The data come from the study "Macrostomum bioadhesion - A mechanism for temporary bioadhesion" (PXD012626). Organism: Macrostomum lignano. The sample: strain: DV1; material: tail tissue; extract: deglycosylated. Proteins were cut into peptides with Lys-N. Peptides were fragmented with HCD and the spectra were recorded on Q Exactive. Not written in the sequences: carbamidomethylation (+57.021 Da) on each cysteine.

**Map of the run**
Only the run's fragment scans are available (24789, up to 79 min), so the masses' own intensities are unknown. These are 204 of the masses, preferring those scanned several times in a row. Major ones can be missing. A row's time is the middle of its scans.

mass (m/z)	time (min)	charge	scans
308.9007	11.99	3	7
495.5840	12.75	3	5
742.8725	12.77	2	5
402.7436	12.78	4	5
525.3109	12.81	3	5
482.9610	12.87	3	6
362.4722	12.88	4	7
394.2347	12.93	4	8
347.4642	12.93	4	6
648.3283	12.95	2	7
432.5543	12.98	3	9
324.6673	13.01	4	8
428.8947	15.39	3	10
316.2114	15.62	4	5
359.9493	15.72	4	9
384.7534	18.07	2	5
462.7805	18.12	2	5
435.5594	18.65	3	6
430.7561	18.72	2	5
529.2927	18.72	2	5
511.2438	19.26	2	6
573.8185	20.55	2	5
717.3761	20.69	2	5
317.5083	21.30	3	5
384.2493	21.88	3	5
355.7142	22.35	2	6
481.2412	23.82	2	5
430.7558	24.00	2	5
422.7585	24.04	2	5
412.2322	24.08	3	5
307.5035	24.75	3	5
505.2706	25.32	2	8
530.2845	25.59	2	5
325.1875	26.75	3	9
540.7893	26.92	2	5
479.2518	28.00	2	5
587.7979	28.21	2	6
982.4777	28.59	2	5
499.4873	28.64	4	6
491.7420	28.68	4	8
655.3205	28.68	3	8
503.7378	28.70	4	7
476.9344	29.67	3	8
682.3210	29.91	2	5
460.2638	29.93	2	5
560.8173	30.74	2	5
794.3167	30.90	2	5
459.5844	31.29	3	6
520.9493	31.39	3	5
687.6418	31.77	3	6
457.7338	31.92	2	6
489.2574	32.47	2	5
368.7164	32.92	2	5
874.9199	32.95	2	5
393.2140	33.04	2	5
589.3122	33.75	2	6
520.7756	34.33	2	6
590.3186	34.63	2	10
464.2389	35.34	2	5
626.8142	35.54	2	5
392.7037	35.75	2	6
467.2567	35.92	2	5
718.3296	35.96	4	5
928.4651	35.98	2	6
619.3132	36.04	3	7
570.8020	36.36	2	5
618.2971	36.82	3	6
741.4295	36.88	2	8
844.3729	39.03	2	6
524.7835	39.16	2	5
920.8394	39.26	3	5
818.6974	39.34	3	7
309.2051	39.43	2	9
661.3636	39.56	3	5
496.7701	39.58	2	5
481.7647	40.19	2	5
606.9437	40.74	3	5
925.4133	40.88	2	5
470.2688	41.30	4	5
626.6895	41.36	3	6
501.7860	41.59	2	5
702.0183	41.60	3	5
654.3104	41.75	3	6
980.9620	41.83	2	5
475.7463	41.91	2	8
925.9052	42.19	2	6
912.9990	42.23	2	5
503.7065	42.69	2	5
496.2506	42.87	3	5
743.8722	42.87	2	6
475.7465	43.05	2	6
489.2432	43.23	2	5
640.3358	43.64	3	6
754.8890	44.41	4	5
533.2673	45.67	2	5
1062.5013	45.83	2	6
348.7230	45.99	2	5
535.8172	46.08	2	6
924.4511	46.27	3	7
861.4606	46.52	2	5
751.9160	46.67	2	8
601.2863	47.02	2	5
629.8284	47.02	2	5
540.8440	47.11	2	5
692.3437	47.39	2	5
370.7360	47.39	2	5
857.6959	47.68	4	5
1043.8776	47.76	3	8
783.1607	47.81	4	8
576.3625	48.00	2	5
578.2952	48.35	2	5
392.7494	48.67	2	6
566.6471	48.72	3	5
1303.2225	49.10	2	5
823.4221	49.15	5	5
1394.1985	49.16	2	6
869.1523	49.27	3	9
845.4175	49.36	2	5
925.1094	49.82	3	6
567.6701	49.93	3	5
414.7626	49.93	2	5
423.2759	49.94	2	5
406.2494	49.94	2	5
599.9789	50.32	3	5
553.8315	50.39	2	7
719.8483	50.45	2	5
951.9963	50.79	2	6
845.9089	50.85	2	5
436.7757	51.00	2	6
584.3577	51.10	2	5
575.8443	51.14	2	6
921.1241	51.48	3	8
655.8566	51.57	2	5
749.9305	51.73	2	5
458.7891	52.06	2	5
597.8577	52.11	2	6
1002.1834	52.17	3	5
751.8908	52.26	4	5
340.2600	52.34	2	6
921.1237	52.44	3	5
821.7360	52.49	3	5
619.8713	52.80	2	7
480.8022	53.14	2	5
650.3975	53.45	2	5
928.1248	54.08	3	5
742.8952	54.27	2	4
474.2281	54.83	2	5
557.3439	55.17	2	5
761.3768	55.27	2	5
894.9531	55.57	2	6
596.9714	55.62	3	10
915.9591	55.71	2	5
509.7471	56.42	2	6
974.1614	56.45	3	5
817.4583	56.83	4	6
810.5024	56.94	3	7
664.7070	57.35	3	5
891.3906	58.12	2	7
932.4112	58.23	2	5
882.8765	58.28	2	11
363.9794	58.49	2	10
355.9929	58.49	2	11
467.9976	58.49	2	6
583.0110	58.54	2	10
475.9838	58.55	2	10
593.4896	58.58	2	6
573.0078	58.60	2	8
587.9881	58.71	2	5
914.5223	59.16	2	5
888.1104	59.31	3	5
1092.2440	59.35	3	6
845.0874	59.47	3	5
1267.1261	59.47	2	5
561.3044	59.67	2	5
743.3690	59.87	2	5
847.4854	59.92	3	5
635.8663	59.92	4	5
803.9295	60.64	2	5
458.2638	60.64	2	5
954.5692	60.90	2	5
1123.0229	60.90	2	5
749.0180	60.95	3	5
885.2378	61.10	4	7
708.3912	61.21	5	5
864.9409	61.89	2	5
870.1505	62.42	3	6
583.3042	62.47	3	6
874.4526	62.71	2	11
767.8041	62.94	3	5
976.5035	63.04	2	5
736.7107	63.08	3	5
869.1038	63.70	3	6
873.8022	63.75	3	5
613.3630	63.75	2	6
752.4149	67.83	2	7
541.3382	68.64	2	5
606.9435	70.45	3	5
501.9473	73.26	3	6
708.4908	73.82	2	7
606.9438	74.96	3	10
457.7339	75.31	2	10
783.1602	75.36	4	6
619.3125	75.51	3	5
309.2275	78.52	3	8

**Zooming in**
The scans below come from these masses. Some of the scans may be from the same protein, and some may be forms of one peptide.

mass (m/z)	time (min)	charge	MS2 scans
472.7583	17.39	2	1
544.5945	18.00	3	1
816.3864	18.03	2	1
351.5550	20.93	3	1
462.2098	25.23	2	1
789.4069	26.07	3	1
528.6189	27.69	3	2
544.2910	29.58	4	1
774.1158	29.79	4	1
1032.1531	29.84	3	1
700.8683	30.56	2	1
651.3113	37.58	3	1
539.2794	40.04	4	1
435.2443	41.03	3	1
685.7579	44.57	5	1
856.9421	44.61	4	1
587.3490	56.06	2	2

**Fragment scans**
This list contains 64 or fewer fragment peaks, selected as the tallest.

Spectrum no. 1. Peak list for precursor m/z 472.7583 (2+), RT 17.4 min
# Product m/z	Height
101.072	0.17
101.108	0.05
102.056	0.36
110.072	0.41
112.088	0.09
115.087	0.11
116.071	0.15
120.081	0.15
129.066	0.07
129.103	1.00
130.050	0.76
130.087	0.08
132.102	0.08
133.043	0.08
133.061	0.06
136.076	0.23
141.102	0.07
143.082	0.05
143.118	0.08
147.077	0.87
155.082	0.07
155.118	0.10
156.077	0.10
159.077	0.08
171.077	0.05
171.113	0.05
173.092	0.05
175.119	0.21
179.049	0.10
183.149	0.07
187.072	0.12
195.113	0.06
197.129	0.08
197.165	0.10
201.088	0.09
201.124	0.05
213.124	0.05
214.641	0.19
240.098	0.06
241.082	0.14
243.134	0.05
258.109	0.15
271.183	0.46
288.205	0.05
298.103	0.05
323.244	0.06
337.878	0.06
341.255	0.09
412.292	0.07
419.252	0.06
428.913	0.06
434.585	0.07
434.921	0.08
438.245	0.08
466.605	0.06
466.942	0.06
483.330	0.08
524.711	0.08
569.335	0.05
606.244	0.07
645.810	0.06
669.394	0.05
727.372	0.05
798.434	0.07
Ion assignments: 101.072 -> imm. Q | 101.108 -> a1 | 102.056 -> imm. E | 129.066 -> y1-H2O | 130.050 -> y1-NH3 | 147.077 -> y1 | 258.109 -> y2-H2O | 323.244 -> b3-H2O | 341.255 -> b3 | 412.292 -> b4 | 483.330 -> b5 | 669.394 -> b7 | 798.434 -> b8
Putative IDs:
* KVIAAEGEQ	99%

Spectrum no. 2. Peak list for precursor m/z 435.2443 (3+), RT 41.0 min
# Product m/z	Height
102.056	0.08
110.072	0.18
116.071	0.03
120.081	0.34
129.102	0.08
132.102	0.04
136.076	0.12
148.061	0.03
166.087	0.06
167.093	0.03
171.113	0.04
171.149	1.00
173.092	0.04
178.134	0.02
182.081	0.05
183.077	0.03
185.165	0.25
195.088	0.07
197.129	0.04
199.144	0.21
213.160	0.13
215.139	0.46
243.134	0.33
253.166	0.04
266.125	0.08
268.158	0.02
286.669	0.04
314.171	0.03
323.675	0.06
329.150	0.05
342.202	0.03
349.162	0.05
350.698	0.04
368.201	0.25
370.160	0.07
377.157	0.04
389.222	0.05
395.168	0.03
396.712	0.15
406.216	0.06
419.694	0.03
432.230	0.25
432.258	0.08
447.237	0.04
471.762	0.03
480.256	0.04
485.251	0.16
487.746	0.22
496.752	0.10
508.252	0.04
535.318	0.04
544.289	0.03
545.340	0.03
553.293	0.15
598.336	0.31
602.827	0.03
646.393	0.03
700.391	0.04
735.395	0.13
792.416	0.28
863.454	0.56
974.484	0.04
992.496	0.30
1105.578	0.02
Ion assignments: 102.056 -> imm. E | 110.072 -> imm. H | 120.081 -> imm. F | 136.076 -> imm. Y | 167.093 -> internal-GH-CO | 171.149 -> a2 | 182.081 -> y1 | 185.165 -> internal-VL-CO | 195.088 -> internal-GH | 199.144 -> b2 | 213.160 -> internal-VL | 215.139 -> internal-LE-CO | 243.134 -> internal-LE | 266.125 -> internal-AGH | 314.171 -> internal-LEA | 329.150 -> y2 | 342.202 -> internal-VLE | 368.201 -> y5++ | 395.168 -> internal-EAGH | 396.712 -> y6++ | 432.230 -> y7++ | 485.251 -> y3 | 487.746 -> y8-H2O++ | 496.752 -> y8++ | 544.289 -> y9-H2O++ | 553.293 -> y9++ | 598.336 -> y4 | 602.827 -> y10++ | 735.395 -> y5 | 792.416 -> y6 | 863.454 -> y7 | 974.484 -> y8-H2O | 992.496 -> y8 | 1105.578 -> y9
Putative IDs:
* VVLEAGHLRFY	99%

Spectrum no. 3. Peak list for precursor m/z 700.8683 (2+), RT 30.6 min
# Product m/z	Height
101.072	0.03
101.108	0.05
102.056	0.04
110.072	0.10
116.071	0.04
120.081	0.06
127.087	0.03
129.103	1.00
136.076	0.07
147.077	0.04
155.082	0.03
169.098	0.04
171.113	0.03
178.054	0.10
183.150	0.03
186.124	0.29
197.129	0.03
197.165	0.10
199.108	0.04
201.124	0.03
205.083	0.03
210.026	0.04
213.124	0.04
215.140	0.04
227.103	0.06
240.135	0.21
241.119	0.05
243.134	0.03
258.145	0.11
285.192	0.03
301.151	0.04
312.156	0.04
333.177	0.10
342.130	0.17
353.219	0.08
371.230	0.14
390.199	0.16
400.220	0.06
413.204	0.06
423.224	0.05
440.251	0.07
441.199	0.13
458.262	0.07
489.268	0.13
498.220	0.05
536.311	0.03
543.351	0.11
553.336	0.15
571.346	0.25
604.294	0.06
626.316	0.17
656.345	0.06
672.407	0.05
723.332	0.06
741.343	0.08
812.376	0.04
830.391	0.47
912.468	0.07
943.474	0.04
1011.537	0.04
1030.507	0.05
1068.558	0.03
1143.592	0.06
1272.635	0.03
Ion assignments: 101.108 -> a1 | 102.056 -> imm. E | 186.124 -> internal-GK | 199.108 -> internal-PE-CO | 201.124 -> internal-LS | 205.083 -> y2 | 215.140 -> internal-EL-CO | 227.103 -> internal-PE | 240.135 -> b2-H2O | 241.119 -> b2-NH3 | 243.134 -> internal-EL | 258.145 -> b2 | 285.192 -> internal-VGK | 301.151 -> internal-GKD | 333.177 -> y3 | 342.130 -> internal-PED | 353.219 -> b3-H2O | 371.230 -> b3 | 390.199 -> y4 | 400.220 -> internal-DVGK | 440.251 -> b4-H2O | 441.199 -> internal-PEDV | 458.262 -> b4 | 489.268 -> y5 | 498.220 -> internal-PEDVG | 543.351 -> a5 | 553.336 -> b5-H2O | 571.346 -> b5 | 604.294 -> y6 | 626.316 -> internal-PEDVGK | 656.345 -> b12++ | 812.376 -> y8-H2O | 830.391 -> y8 | 912.468 -> b8 | 943.474 -> y9 | 1011.537 -> b9 | 1030.507 -> y10 | 1068.558 -> b10 | 1143.592 -> y11 | 1272.635 -> y12
Putative IDs:
* KELSIPEDVGKDA	99%

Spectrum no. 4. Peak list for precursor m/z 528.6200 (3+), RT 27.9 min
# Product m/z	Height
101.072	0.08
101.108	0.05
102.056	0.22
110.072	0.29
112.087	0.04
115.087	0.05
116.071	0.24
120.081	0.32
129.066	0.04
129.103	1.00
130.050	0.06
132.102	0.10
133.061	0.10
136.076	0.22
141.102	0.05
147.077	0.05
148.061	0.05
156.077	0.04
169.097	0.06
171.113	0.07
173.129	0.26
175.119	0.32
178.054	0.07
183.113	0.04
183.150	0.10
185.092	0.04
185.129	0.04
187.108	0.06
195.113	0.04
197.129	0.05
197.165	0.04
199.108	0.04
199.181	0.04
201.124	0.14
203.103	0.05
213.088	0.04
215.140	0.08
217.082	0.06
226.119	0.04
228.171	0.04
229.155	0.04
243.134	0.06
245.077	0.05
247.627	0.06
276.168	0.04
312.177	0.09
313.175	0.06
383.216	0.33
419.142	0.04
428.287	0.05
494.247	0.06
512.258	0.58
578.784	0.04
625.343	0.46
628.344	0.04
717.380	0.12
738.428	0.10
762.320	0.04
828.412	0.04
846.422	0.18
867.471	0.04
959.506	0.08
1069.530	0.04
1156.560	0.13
Ion assignments: 101.108 -> a1 | 102.056 -> imm. E | 110.072 -> imm. H | 112.087 -> imm. R-NH3 | 169.097 -> internal-VS-H2O | 173.129 -> internal-VT-CO | 175.119 -> y1 | 183.113 -> internal-VT-H2O | 187.108 -> internal-VS | 201.124 -> internal-VT | 215.140 -> internal-EL-CO | 217.082 -> internal-DE-CO | 228.171 -> b2 | 243.134 -> internal-EL | 245.077 -> internal-DE | 247.627 -> y4-H2O++ | 312.177 -> y2 | 313.175 -> y5++ | 383.216 -> y3 | 419.142 -> internal-SSDE | 428.287 -> b4 | 494.247 -> y4-H2O | 512.258 -> y4 | 578.784 -> y10++ | 625.343 -> y5 | 717.380 -> b7 | 738.428 -> y6 | 828.412 -> b8-H2O | 846.422 -> b8 | 867.471 -> y7 | 959.506 -> b9 | 1069.530 -> y9 | 1156.560 -> y10
Putative IDs:
* KVTVSSDELLEAHR	99%

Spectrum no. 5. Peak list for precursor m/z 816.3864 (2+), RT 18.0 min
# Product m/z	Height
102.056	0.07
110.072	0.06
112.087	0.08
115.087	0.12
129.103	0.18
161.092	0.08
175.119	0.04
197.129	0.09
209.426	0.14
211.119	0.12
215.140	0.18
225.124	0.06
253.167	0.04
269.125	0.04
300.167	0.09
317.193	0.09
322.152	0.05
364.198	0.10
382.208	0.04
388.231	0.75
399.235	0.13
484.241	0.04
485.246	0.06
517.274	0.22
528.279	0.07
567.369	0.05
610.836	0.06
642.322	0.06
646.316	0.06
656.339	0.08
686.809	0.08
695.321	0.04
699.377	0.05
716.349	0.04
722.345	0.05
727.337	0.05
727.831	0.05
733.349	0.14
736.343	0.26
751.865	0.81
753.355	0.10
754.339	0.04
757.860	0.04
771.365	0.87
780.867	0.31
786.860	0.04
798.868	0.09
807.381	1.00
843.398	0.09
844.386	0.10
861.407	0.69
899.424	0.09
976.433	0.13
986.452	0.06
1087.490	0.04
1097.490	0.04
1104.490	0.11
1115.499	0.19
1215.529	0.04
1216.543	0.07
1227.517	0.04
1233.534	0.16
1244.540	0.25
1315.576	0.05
Ion assignments: 102.056 -> a1 | 112.087 -> imm. R-NH3 | 161.092 -> y2 | 215.140 -> a2 | 225.124 -> b2-H2O | 300.167 -> y3-NH3 | 317.193 -> y3 | 382.208 -> b3-NH3 | 388.231 -> y4 | 399.235 -> b3 | 517.274 -> y5 | 528.279 -> b4 | 646.316 -> y6 | 656.339 -> b5 | 686.809 -> y12-NH3++ | 695.321 -> y12++ | 727.337 -> b12-H2O++ | 727.831 -> b12-NH3++ | 733.349 -> y7 | 736.343 -> b12++ | 751.865 -> y13++ | 753.355 -> b6-H2O | 754.339 -> b6-NH3 | 771.365 -> b6 | 807.381 -> p-H2O++ | 843.398 -> y8-H2O | 844.386 -> y8-NH3 | 861.407 -> y8 | 899.424 -> b7 | 976.433 -> y9 | 986.452 -> b8 | 1097.490 -> b9-H2O | 1104.490 -> y10 | 1115.499 -> b9 | 1215.529 -> y11-H2O | 1216.543 -> a10 | 1227.517 -> b10-NH3 | 1233.534 -> y11 | 1244.540 -> b10 | 1315.576 -> b11
Putative IDs:
* ELREQDQSEEARAA	99%

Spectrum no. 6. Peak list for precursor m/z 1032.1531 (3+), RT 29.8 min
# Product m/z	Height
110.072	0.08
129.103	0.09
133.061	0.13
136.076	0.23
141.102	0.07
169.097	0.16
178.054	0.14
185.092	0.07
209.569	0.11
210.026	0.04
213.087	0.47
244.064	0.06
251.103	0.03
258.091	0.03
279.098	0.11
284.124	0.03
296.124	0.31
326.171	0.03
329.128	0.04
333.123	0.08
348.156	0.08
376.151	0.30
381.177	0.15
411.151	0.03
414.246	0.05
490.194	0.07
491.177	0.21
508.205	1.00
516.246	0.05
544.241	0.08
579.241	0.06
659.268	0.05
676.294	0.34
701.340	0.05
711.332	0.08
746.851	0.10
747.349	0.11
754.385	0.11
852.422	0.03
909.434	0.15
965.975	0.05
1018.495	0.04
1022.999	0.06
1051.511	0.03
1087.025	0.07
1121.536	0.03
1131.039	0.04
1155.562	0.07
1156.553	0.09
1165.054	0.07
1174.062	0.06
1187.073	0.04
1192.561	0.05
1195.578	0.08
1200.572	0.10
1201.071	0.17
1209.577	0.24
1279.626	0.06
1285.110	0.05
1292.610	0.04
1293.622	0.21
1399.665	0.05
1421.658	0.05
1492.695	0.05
Ion assignments: 110.072 -> imm. H | 133.061 -> y1 | 136.076 -> imm. Y | 141.102 -> internal-AP-CO | 169.097 -> internal-AP | 185.092 -> internal-PD-CO | 213.087 -> internal-PD | 279.098 -> y2-NH3 | 284.124 -> internal-APD | 296.124 -> y2 | 326.171 -> internal-PLD | 376.151 -> internal-PDY | 381.177 -> internal-PAPD | 411.151 -> y3 | 414.246 -> b3 | 490.194 -> y4-H2O | 491.177 -> y4-NH3 | 508.205 -> y4 | 544.241 -> internal-PAPDY | 579.241 -> y5 | 659.268 -> y6-NH3 | 676.294 -> y6 | 711.332 -> b11++ | 746.851 -> b12++ | 747.349 -> b12++ iso1 | 754.385 -> b6 | 909.434 -> b15++ | 965.975 -> b16++ | 1018.495 -> b8 | 1022.999 -> b17++ | 1051.511 -> b18++ | 1087.025 -> b19++ | 1121.536 -> b20-H2O++ | 1155.562 -> b9 | 1165.054 -> b21-H2O++ | 1174.062 -> b21++ | 1200.572 -> b22-H2O++ | 1201.071 -> b22-NH3++ | 1209.577 -> b22++ | 1285.110 -> b24-NH3++ | 1292.610 -> b10 | 1293.622 -> b24++ | 1399.665 -> b26++ | 1421.658 -> b11 | 1492.695 -> b12
Putative IDs:
* KERPQDTYHHEAPLDLNGASSAPAPDYN at M+1	99%

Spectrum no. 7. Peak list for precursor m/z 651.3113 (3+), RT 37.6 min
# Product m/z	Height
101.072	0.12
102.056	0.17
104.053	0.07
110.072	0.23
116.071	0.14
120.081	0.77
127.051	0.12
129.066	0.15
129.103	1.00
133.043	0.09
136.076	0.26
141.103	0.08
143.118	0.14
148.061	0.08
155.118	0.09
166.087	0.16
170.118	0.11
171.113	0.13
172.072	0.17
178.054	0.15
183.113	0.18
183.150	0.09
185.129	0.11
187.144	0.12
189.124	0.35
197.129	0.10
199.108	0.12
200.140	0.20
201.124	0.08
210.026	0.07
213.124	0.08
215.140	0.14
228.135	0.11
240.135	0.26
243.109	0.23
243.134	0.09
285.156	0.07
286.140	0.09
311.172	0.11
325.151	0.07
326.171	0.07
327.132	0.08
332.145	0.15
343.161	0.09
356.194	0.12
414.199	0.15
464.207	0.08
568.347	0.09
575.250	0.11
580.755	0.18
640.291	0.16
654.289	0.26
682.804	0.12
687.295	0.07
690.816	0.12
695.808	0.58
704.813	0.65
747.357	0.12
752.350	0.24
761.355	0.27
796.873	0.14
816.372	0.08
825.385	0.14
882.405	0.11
Ion assignments: 101.072 -> internal-AG-CO | 102.056 -> imm. E | 104.053 -> imm. M | 120.081 -> imm. F | 129.066 -> internal-AG | 171.113 -> y2-H2O | 172.072 -> internal-GN | 183.113 -> b2-NH3 | 185.129 -> internal-IA | 187.144 -> internal-TI-CO | 189.124 -> y2 | 197.129 -> internal-TI-H2O | 200.140 -> b2 | 215.140 -> internal-TI | 228.135 -> internal-NL | 243.109 -> internal-AGN | 285.156 -> y3-H2O | 286.140 -> y3-NH3 | 311.172 -> b3-H2O | 343.161 -> y4-NH3 | 356.194 -> internal-IAGN | 414.199 -> y5-NH3 | 575.250 -> b5 | 580.755 -> b10++ | 654.289 -> b11++ | 695.808 -> b12-H2O++ | 704.813 -> b12++ | 752.350 -> b13-H2O++ | 761.355 -> b13++ | 796.873 -> b14++ | 816.372 -> b15-H2O++ | 825.385 -> b15++ | 882.405 -> b16++
Putative IDs:
* KAEMDARDENFTIAGNLG	99%

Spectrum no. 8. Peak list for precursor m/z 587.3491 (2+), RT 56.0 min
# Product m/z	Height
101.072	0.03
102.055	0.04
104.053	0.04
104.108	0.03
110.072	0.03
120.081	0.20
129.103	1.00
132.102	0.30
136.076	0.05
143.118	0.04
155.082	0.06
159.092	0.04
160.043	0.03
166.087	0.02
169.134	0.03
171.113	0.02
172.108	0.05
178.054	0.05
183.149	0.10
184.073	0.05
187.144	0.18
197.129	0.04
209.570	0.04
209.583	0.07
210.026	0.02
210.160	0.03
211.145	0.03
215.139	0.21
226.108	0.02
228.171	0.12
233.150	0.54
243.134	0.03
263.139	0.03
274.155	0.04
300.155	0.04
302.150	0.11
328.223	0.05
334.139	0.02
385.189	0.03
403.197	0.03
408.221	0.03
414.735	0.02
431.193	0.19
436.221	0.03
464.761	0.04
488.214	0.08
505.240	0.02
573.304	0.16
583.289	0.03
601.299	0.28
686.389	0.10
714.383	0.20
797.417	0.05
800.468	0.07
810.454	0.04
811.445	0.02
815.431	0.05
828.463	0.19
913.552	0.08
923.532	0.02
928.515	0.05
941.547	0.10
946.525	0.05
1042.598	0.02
Ion assignments: 102.055 -> imm. E | 120.081 -> imm. F | 132.102 -> y1 | 210.160 -> b2-H2O | 211.145 -> b2-NH3 | 215.139 -> y2-H2O | 228.171 -> b2 | 233.150 -> y2 | 300.155 -> internal-EGL | 302.150 -> internal-PGF | 328.223 -> y3-H2O | 334.139 -> internal-GFE | 414.735 -> b8++ | 431.193 -> internal-PGFE | 488.214 -> internal-PGFEG | 601.299 -> internal-PGFEGL | 800.468 -> a8 | 810.454 -> b8-H2O | 828.463 -> b8 | 913.552 -> a9 | 923.532 -> b9-H2O | 928.515 -> y9-H2O | 941.547 -> b9 | 946.525 -> y9 | 1042.598 -> b10
Putative IDs:
* KVPGFEGLLTL	90%

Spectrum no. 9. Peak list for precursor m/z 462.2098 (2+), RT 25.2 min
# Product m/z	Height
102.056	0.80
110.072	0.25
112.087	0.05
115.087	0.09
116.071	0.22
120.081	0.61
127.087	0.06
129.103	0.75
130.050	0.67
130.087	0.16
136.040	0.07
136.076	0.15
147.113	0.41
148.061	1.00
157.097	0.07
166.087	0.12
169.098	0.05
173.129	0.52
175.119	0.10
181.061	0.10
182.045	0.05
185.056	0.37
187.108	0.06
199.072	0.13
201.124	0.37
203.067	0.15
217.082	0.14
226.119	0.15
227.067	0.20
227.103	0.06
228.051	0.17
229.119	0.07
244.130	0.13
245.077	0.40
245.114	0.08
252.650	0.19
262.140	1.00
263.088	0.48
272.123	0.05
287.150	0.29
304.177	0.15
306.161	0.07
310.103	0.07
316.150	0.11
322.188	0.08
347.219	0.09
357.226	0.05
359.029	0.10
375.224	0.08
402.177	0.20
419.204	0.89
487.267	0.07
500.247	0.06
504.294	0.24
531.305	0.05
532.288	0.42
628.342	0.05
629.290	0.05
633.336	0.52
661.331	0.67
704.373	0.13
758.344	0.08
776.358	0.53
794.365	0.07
Ion assignments: 102.056 -> imm. E | 112.087 -> imm. R-NH3 | 120.081 -> imm. F | 130.050 -> y1-H2O | 148.061 -> y1 | 201.124 -> internal-DI-CO | 229.119 -> internal-DI | 245.077 -> y2-H2O | 263.088 -> y2 | 287.150 -> b2-NH3 | 304.177 -> b2 | 402.177 -> b3-NH3 | 419.204 -> b3 | 504.294 -> a4 | 532.288 -> b4 | 633.336 -> a5 | 661.331 -> b5 | 758.344 -> b6-H2O | 776.358 -> b6
Putative IDs:
* FRDIEDE	99%

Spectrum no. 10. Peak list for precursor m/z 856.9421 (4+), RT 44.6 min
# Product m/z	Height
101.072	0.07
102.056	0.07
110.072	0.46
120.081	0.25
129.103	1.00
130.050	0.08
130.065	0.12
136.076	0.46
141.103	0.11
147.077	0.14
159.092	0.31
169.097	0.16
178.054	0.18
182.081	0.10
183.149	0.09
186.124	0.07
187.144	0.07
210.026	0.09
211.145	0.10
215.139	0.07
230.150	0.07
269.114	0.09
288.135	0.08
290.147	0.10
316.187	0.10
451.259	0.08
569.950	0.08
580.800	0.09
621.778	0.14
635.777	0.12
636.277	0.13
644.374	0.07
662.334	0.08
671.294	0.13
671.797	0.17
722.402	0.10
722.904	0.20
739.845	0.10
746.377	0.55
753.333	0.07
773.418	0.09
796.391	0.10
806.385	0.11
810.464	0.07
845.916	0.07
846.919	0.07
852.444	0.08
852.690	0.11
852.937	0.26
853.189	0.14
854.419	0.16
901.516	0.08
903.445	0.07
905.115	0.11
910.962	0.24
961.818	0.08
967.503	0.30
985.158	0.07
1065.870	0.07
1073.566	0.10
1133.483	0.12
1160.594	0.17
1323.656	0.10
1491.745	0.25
Ion assignments: 101.072 -> imm. Q | 102.056 -> imm. E | 110.072 -> imm. H | 136.076 -> imm. Y | 141.103 -> internal-PA-CO | 169.097 -> internal-PA | 183.149 -> internal-LP-CO | 187.144 -> internal-TL-CO | 211.145 -> internal-LP | 215.139 -> internal-TL | 230.150 -> b2 | 290.147 -> y2 | 451.259 -> y7++ | 569.950 -> b16+++ | 580.800 -> y10++ | 644.374 -> y5 | 662.334 -> y11++ | 746.377 -> y13++ | 773.418 -> y6 | 852.444 -> p-H2O++++ | 852.690 -> p-NH3++++ | 852.937 -> p-NH3++++ iso1 | 853.189 -> p-NH3++++ iso2 | 854.419 -> b16++ | 901.516 -> y7 | 910.962 -> b17++ | 967.503 -> b18++ | 985.158 -> y27+++ | 1065.870 -> y29+++ | 1073.566 -> y9 | 1160.594 -> y10 | 1323.656 -> y11 | 1491.745 -> y13
Putative IDs:
* KTLEAAVHGVERDADDLLPAYSGDKEQLIRD	90%

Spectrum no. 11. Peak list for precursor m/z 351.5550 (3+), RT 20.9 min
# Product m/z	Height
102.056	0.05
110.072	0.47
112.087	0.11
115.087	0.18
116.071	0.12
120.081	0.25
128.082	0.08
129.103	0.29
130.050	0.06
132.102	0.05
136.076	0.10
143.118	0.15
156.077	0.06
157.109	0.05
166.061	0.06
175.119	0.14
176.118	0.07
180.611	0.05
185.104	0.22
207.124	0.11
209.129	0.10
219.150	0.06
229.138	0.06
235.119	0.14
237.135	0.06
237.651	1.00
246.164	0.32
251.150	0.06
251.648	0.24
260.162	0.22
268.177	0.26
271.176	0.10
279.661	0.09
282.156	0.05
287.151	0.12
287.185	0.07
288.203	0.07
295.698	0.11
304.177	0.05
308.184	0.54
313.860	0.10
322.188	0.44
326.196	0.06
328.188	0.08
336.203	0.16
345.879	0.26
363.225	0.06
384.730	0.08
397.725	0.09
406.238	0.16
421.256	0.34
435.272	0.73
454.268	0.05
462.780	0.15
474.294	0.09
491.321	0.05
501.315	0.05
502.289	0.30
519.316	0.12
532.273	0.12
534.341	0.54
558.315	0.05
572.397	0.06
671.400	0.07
Ion assignments: 110.072 -> imm. H | 112.087 -> imm. R-NH3 | 120.081 -> imm. F | 132.102 -> y1 | 251.648 -> b4-NH3++ | 260.162 -> b4++ | 268.177 -> b2-NH3 | 271.176 -> y2-NH3 | 288.203 -> y2 | 336.203 -> y5++ | 345.879 -> p-NH3+++ | 384.730 -> y6++ | 435.272 -> y3 | 454.268 -> y7-NH3++ | 462.780 -> y7++ | 491.321 -> a4 | 502.289 -> b4-NH3 | 519.316 -> b4 | 534.341 -> y4 | 671.400 -> y5
Putative IDs:
* KRPHVFRL	99%

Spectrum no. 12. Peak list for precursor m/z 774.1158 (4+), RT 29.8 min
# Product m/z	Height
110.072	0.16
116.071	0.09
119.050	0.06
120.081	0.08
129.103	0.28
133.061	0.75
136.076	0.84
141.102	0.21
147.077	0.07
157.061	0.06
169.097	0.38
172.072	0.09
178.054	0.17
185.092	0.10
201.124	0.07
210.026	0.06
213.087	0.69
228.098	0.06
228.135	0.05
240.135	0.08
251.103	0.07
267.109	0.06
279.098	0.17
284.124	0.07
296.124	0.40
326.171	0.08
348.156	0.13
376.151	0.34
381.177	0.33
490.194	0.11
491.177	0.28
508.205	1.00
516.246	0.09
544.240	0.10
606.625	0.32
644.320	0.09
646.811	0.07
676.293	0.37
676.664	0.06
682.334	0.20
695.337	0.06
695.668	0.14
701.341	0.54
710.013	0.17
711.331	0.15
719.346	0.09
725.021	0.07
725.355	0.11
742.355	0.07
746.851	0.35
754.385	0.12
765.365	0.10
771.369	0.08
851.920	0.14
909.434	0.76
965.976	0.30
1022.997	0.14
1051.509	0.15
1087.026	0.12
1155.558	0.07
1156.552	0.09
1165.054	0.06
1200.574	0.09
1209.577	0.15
Ion assignments: 110.072 -> imm. H | 133.061 -> y1 | 136.076 -> imm. Y | 141.102 -> internal-AP-CO | 169.097 -> internal-AP | 172.072 -> internal-NG | 185.092 -> internal-PD-CO | 213.087 -> internal-PD | 228.135 -> internal-LN | 240.135 -> b2-H2O | 267.109 -> internal-HE | 279.098 -> y2-NH3 | 284.124 -> internal-APD | 296.124 -> y2 | 326.171 -> internal-PLD | 376.151 -> internal-PDY | 381.177 -> internal-PAPD | 490.194 -> y4-H2O | 491.177 -> y4-NH3 | 508.205 -> y4 | 544.240 -> internal-PAPDY | 606.625 -> b15+++ | 644.320 -> b16+++ | 646.811 -> b10++ | 676.293 -> y6 | 682.334 -> b17+++ | 701.341 -> b18+++ | 711.331 -> b11++ | 725.021 -> b19+++ | 725.355 -> b19+++ iso1 | 746.851 -> b12++ | 754.385 -> b6 | 851.920 -> b14++ | 909.434 -> b15++ | 965.976 -> b16++ | 1022.997 -> b17++ | 1051.509 -> b18++ | 1087.026 -> b19++ | 1155.558 -> b9 | 1156.552 -> b9 iso1 | 1165.054 -> b21-H2O++ | 1200.574 -> b22-H2O++ | 1209.577 -> b22++
Putative IDs:
* KERPQDTYHHEAPLDLNGASSAPAPDYN	99%

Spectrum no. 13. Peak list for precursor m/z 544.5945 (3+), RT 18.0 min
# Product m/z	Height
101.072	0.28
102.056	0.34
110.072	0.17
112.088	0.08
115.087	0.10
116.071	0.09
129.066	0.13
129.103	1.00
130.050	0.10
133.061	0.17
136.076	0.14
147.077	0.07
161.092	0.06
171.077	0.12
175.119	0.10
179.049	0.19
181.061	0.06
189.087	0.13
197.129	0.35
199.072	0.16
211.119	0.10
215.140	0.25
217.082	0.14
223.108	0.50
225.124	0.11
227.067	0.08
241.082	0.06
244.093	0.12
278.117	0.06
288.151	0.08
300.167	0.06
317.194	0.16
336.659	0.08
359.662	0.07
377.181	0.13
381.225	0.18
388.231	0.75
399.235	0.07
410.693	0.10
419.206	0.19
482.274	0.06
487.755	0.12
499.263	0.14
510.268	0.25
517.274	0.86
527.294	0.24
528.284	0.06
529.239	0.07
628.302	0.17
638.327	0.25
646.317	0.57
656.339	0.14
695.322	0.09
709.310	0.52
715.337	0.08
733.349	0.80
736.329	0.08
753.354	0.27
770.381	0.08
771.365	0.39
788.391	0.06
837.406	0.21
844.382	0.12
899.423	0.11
Same neutral mass as scan 5, in a different charge state and at about the same time. The peaks in common include that scan's b7, y2, y3, y4, y5, y6, y7 and y12++.
Ion assignments: 101.072 -> imm. Q | 102.056 -> a1 | 112.088 -> imm. R-NH3 | 161.092 -> y2 | 189.087 -> internal-SE-CO | 199.072 -> internal-SE-H2O | 215.140 -> a2 | 217.082 -> internal-SE | 225.124 -> b2-H2O | 244.093 -> internal-QD | 300.167 -> y3-NH3 | 317.194 -> y3 | 377.181 -> b6-H2O++ | 381.225 -> b3-H2O | 388.231 -> y4 | 399.235 -> b3 | 499.263 -> y5-H2O | 510.268 -> b4-H2O | 517.274 -> y5 | 527.294 -> internal-LREQ | 529.239 -> internal-REQD | 628.302 -> y6-H2O | 638.327 -> b5-H2O | 646.317 -> y6 | 656.339 -> b5 | 695.322 -> y12++ | 715.337 -> y7-H2O | 733.349 -> y7 | 753.354 -> b6-H2O | 771.365 -> b6 | 844.382 -> y8-NH3 | 899.423 -> b7
Putative IDs:
* ELREQDQSEEARAA	99%

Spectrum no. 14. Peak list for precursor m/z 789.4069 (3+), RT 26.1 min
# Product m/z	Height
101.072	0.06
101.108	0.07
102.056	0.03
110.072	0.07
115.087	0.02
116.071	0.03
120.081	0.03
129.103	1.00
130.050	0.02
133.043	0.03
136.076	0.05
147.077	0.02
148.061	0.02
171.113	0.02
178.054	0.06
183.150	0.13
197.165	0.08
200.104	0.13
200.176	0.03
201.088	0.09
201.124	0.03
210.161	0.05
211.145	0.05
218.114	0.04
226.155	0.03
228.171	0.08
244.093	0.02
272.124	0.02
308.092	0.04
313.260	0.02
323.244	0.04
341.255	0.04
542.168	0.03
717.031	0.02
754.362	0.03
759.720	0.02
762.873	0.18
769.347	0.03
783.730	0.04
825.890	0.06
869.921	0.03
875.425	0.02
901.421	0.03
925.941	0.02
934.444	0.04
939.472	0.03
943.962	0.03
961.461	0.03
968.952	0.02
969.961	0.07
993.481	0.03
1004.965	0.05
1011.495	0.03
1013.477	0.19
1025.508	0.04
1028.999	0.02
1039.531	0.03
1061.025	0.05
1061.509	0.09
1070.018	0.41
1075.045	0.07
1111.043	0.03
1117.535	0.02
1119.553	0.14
Ion assignments: 101.072 -> imm. Q | 101.108 -> a1 | 102.056 -> imm. E | 110.072 -> imm. H | 171.113 -> internal-VA | 200.104 -> y2-H2O | 200.176 -> a2 | 201.088 -> y2-NH3 | 201.124 -> internal-LS | 210.161 -> b2-H2O | 211.145 -> b2-NH3 | 218.114 -> y2 | 228.171 -> b2 | 272.124 -> y3-NH3 | 313.260 -> a3 | 323.244 -> b3-H2O | 341.255 -> b3 | 754.362 -> y13-NH3++ | 762.873 -> y13++ | 783.730 -> p-NH3+++ | 869.921 -> y15++ | 934.444 -> y16++ | 939.472 -> b16++ | 969.961 -> y17++ | 1004.965 -> y18-NH3++ | 1013.477 -> y18++ | 1039.531 -> b18++ | 1061.509 -> y19-NH3++ | 1070.018 -> y19++ | 1075.045 -> b19++ | 1111.043 -> y20-NH3++ | 1117.535 -> y10 | 1119.553 -> y20++
Putative IDs:
* KVLSAEVDNHRPRMEDTVAQA	99%

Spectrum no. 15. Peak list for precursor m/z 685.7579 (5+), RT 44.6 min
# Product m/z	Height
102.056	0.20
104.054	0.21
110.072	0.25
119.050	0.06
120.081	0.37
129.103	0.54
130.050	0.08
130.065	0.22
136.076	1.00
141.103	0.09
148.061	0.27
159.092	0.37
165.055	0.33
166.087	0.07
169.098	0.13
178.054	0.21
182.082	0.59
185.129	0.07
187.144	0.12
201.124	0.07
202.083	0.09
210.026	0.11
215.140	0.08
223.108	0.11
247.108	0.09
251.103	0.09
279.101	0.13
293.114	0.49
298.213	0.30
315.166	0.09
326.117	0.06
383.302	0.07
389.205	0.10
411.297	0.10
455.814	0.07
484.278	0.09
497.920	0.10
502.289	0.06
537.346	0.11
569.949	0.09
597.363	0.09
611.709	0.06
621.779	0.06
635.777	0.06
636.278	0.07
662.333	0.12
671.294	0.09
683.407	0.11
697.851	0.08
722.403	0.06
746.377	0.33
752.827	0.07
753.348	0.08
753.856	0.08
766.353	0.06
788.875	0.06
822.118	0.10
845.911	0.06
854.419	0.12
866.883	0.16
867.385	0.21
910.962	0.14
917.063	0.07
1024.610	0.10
Same neutral mass as scan 10, in a different charge state and at about the same time. The peaks in common include that scan's b16++, b16+++, b17++, y11++ and y13++.
Ion assignments: 102.056 -> imm. E | 110.072 -> imm. H | 136.076 -> imm. Y | 484.278 -> internal-EQLI | 497.920 -> y13+++ | 569.949 -> b16+++ | 662.333 -> y11++ | 697.851 -> y12++ | 746.377 -> y13++ | 845.911 -> b16-NH3++ | 854.419 -> b16++ | 910.962 -> b17++
Putative IDs:
* KTLEAAVHGVERDADDLLPAYSGDKEQLIRD	60%

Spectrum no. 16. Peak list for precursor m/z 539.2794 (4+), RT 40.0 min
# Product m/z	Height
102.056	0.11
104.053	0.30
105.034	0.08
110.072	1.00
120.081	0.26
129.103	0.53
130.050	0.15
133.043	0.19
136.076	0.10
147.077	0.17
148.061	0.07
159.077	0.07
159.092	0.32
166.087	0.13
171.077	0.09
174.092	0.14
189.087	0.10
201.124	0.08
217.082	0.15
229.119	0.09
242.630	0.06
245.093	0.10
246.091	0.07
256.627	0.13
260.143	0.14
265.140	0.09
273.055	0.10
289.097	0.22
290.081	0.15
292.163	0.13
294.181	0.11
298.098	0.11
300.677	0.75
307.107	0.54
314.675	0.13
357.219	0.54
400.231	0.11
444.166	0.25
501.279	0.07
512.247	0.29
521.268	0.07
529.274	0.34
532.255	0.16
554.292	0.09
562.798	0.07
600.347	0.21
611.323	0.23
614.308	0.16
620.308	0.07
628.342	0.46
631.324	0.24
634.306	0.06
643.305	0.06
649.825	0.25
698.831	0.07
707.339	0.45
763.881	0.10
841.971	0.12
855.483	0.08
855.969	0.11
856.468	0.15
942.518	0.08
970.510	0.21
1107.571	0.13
Ion assignments: 102.056 -> imm. E | 110.072 -> imm. H | 130.050 -> y1-NH3 | 133.043 -> imm. C(cam) | 147.077 -> y1 | 159.092 -> imm. W | 201.124 -> internal-EV-CO | 229.119 -> internal-EV | 256.627 -> b4-NH3++ | 265.140 -> b4++ | 289.097 -> y2-H2O | 290.081 -> y2-NH3 | 298.098 -> internal-HC | 307.107 -> y2 | 314.675 -> b5++ | 400.231 -> b3 | 444.166 -> y3 | 501.279 -> a4 | 512.247 -> b4-NH3 | 521.268 -> y8++ | 529.274 -> b4 | 600.347 -> a5 | 614.308 -> b10++ | 628.342 -> b5 | 649.825 -> y10++ | 698.831 -> y11-NH3++ | 707.339 -> y11++ | 763.881 -> y12++ | 855.969 -> b14++ | 856.468 -> b14++ iso1
Putative IDs:
* KRDEVIDAWNRLTLHCQ	99%

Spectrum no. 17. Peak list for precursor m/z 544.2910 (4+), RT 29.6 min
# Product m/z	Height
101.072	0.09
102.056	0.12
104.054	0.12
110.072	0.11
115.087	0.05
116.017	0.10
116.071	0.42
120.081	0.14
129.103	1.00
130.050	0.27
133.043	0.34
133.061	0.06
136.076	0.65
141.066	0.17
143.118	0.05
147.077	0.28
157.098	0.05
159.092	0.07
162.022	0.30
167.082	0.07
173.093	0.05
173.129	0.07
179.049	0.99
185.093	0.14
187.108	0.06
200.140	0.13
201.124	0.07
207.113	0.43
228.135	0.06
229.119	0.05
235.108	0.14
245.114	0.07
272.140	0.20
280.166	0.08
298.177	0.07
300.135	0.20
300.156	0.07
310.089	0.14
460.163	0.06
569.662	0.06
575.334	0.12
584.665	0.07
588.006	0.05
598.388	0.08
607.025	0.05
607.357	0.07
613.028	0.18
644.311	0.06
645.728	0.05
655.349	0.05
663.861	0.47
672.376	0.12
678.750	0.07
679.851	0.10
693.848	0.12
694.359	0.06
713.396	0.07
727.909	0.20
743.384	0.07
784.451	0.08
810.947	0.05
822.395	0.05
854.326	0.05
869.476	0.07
Ion assignments: none
Putative IDs: unassigned

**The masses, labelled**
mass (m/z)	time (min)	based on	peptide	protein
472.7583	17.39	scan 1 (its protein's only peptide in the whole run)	KVIAAEGEQ	Reverse transcriptase domain-containing protein (A0A1I8IC22) (rests on one peptide)
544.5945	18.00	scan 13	ELREQDQSEEARAA	Spectrin beta chain (A0A267FG89)
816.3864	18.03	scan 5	ELREQDQSEEARAA	Spectrin beta chain (A0A267FG89)
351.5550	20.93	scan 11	KRPHVFRL	Spectrin beta chain (A0A267FG89)
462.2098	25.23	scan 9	FRDIEDE	Spectrin beta chain (A0A267FG89)
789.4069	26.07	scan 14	KVLSAEVDNHRPRMEDTVAQA	Spectrin beta chain (A0A267FG89)
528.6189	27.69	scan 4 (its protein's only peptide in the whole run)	KVTVSSDELLEAHR	C2H2-type domain-containing protein (A0A267H3W1) (rests on one peptide)
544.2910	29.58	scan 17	unknown	-
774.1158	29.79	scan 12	KERPQDTYHHEAPLDLNGASSAPAPDYN	Spectrin beta chain (A0A267FG89)
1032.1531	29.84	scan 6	KERPQDTYHHEAPLDLNGASSAPAPDYN at M+1	Spectrin beta chain (A0A267FG89)
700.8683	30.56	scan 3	KELSIPEDVGKDA	Spectrin beta chain (A0A267FG89)
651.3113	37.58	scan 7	KAEMDARDENFTIAGNLG	Spectrin beta chain (A0A267FG89)
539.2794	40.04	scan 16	KRDEVIDAWNRLTLHCQ	Spectrin beta chain (A0A267FG89)
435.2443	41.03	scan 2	VVLEAGHLRFY	Spectrin beta chain (A0A267FG89)
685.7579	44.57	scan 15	KTLEAAVHGVERDADDLLPAYSGDKEQLIRD (uncertain)	Spectrin beta chain (A0A267FG89), if the peptide is right
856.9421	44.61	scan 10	KTLEAAVHGVERDADDLLPAYSGDKEQLIRD	Spectrin beta chain (A0A267FG89)
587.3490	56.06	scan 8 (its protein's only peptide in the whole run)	KVPGFEGLLTL	FAD-binding PCMH-type domain-containing protein (A0A1I8GWF4) (rests on one peptide)

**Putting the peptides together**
- Scans 2, 3, 5, 6, 7, 9, 10, 11, 12, 13, 14 and 16: 10 peptides of Spectrin beta chain (BOX15_Mlig013263g1, A0A267FG89). These scans cover residues 1498-1504, 1535-1555, 1831-1843, 1861-1908, 1964-1981, 2090-2103, 2202-2212 and 2219-2254 of its 2334 residues. Scan 15 may belong here too.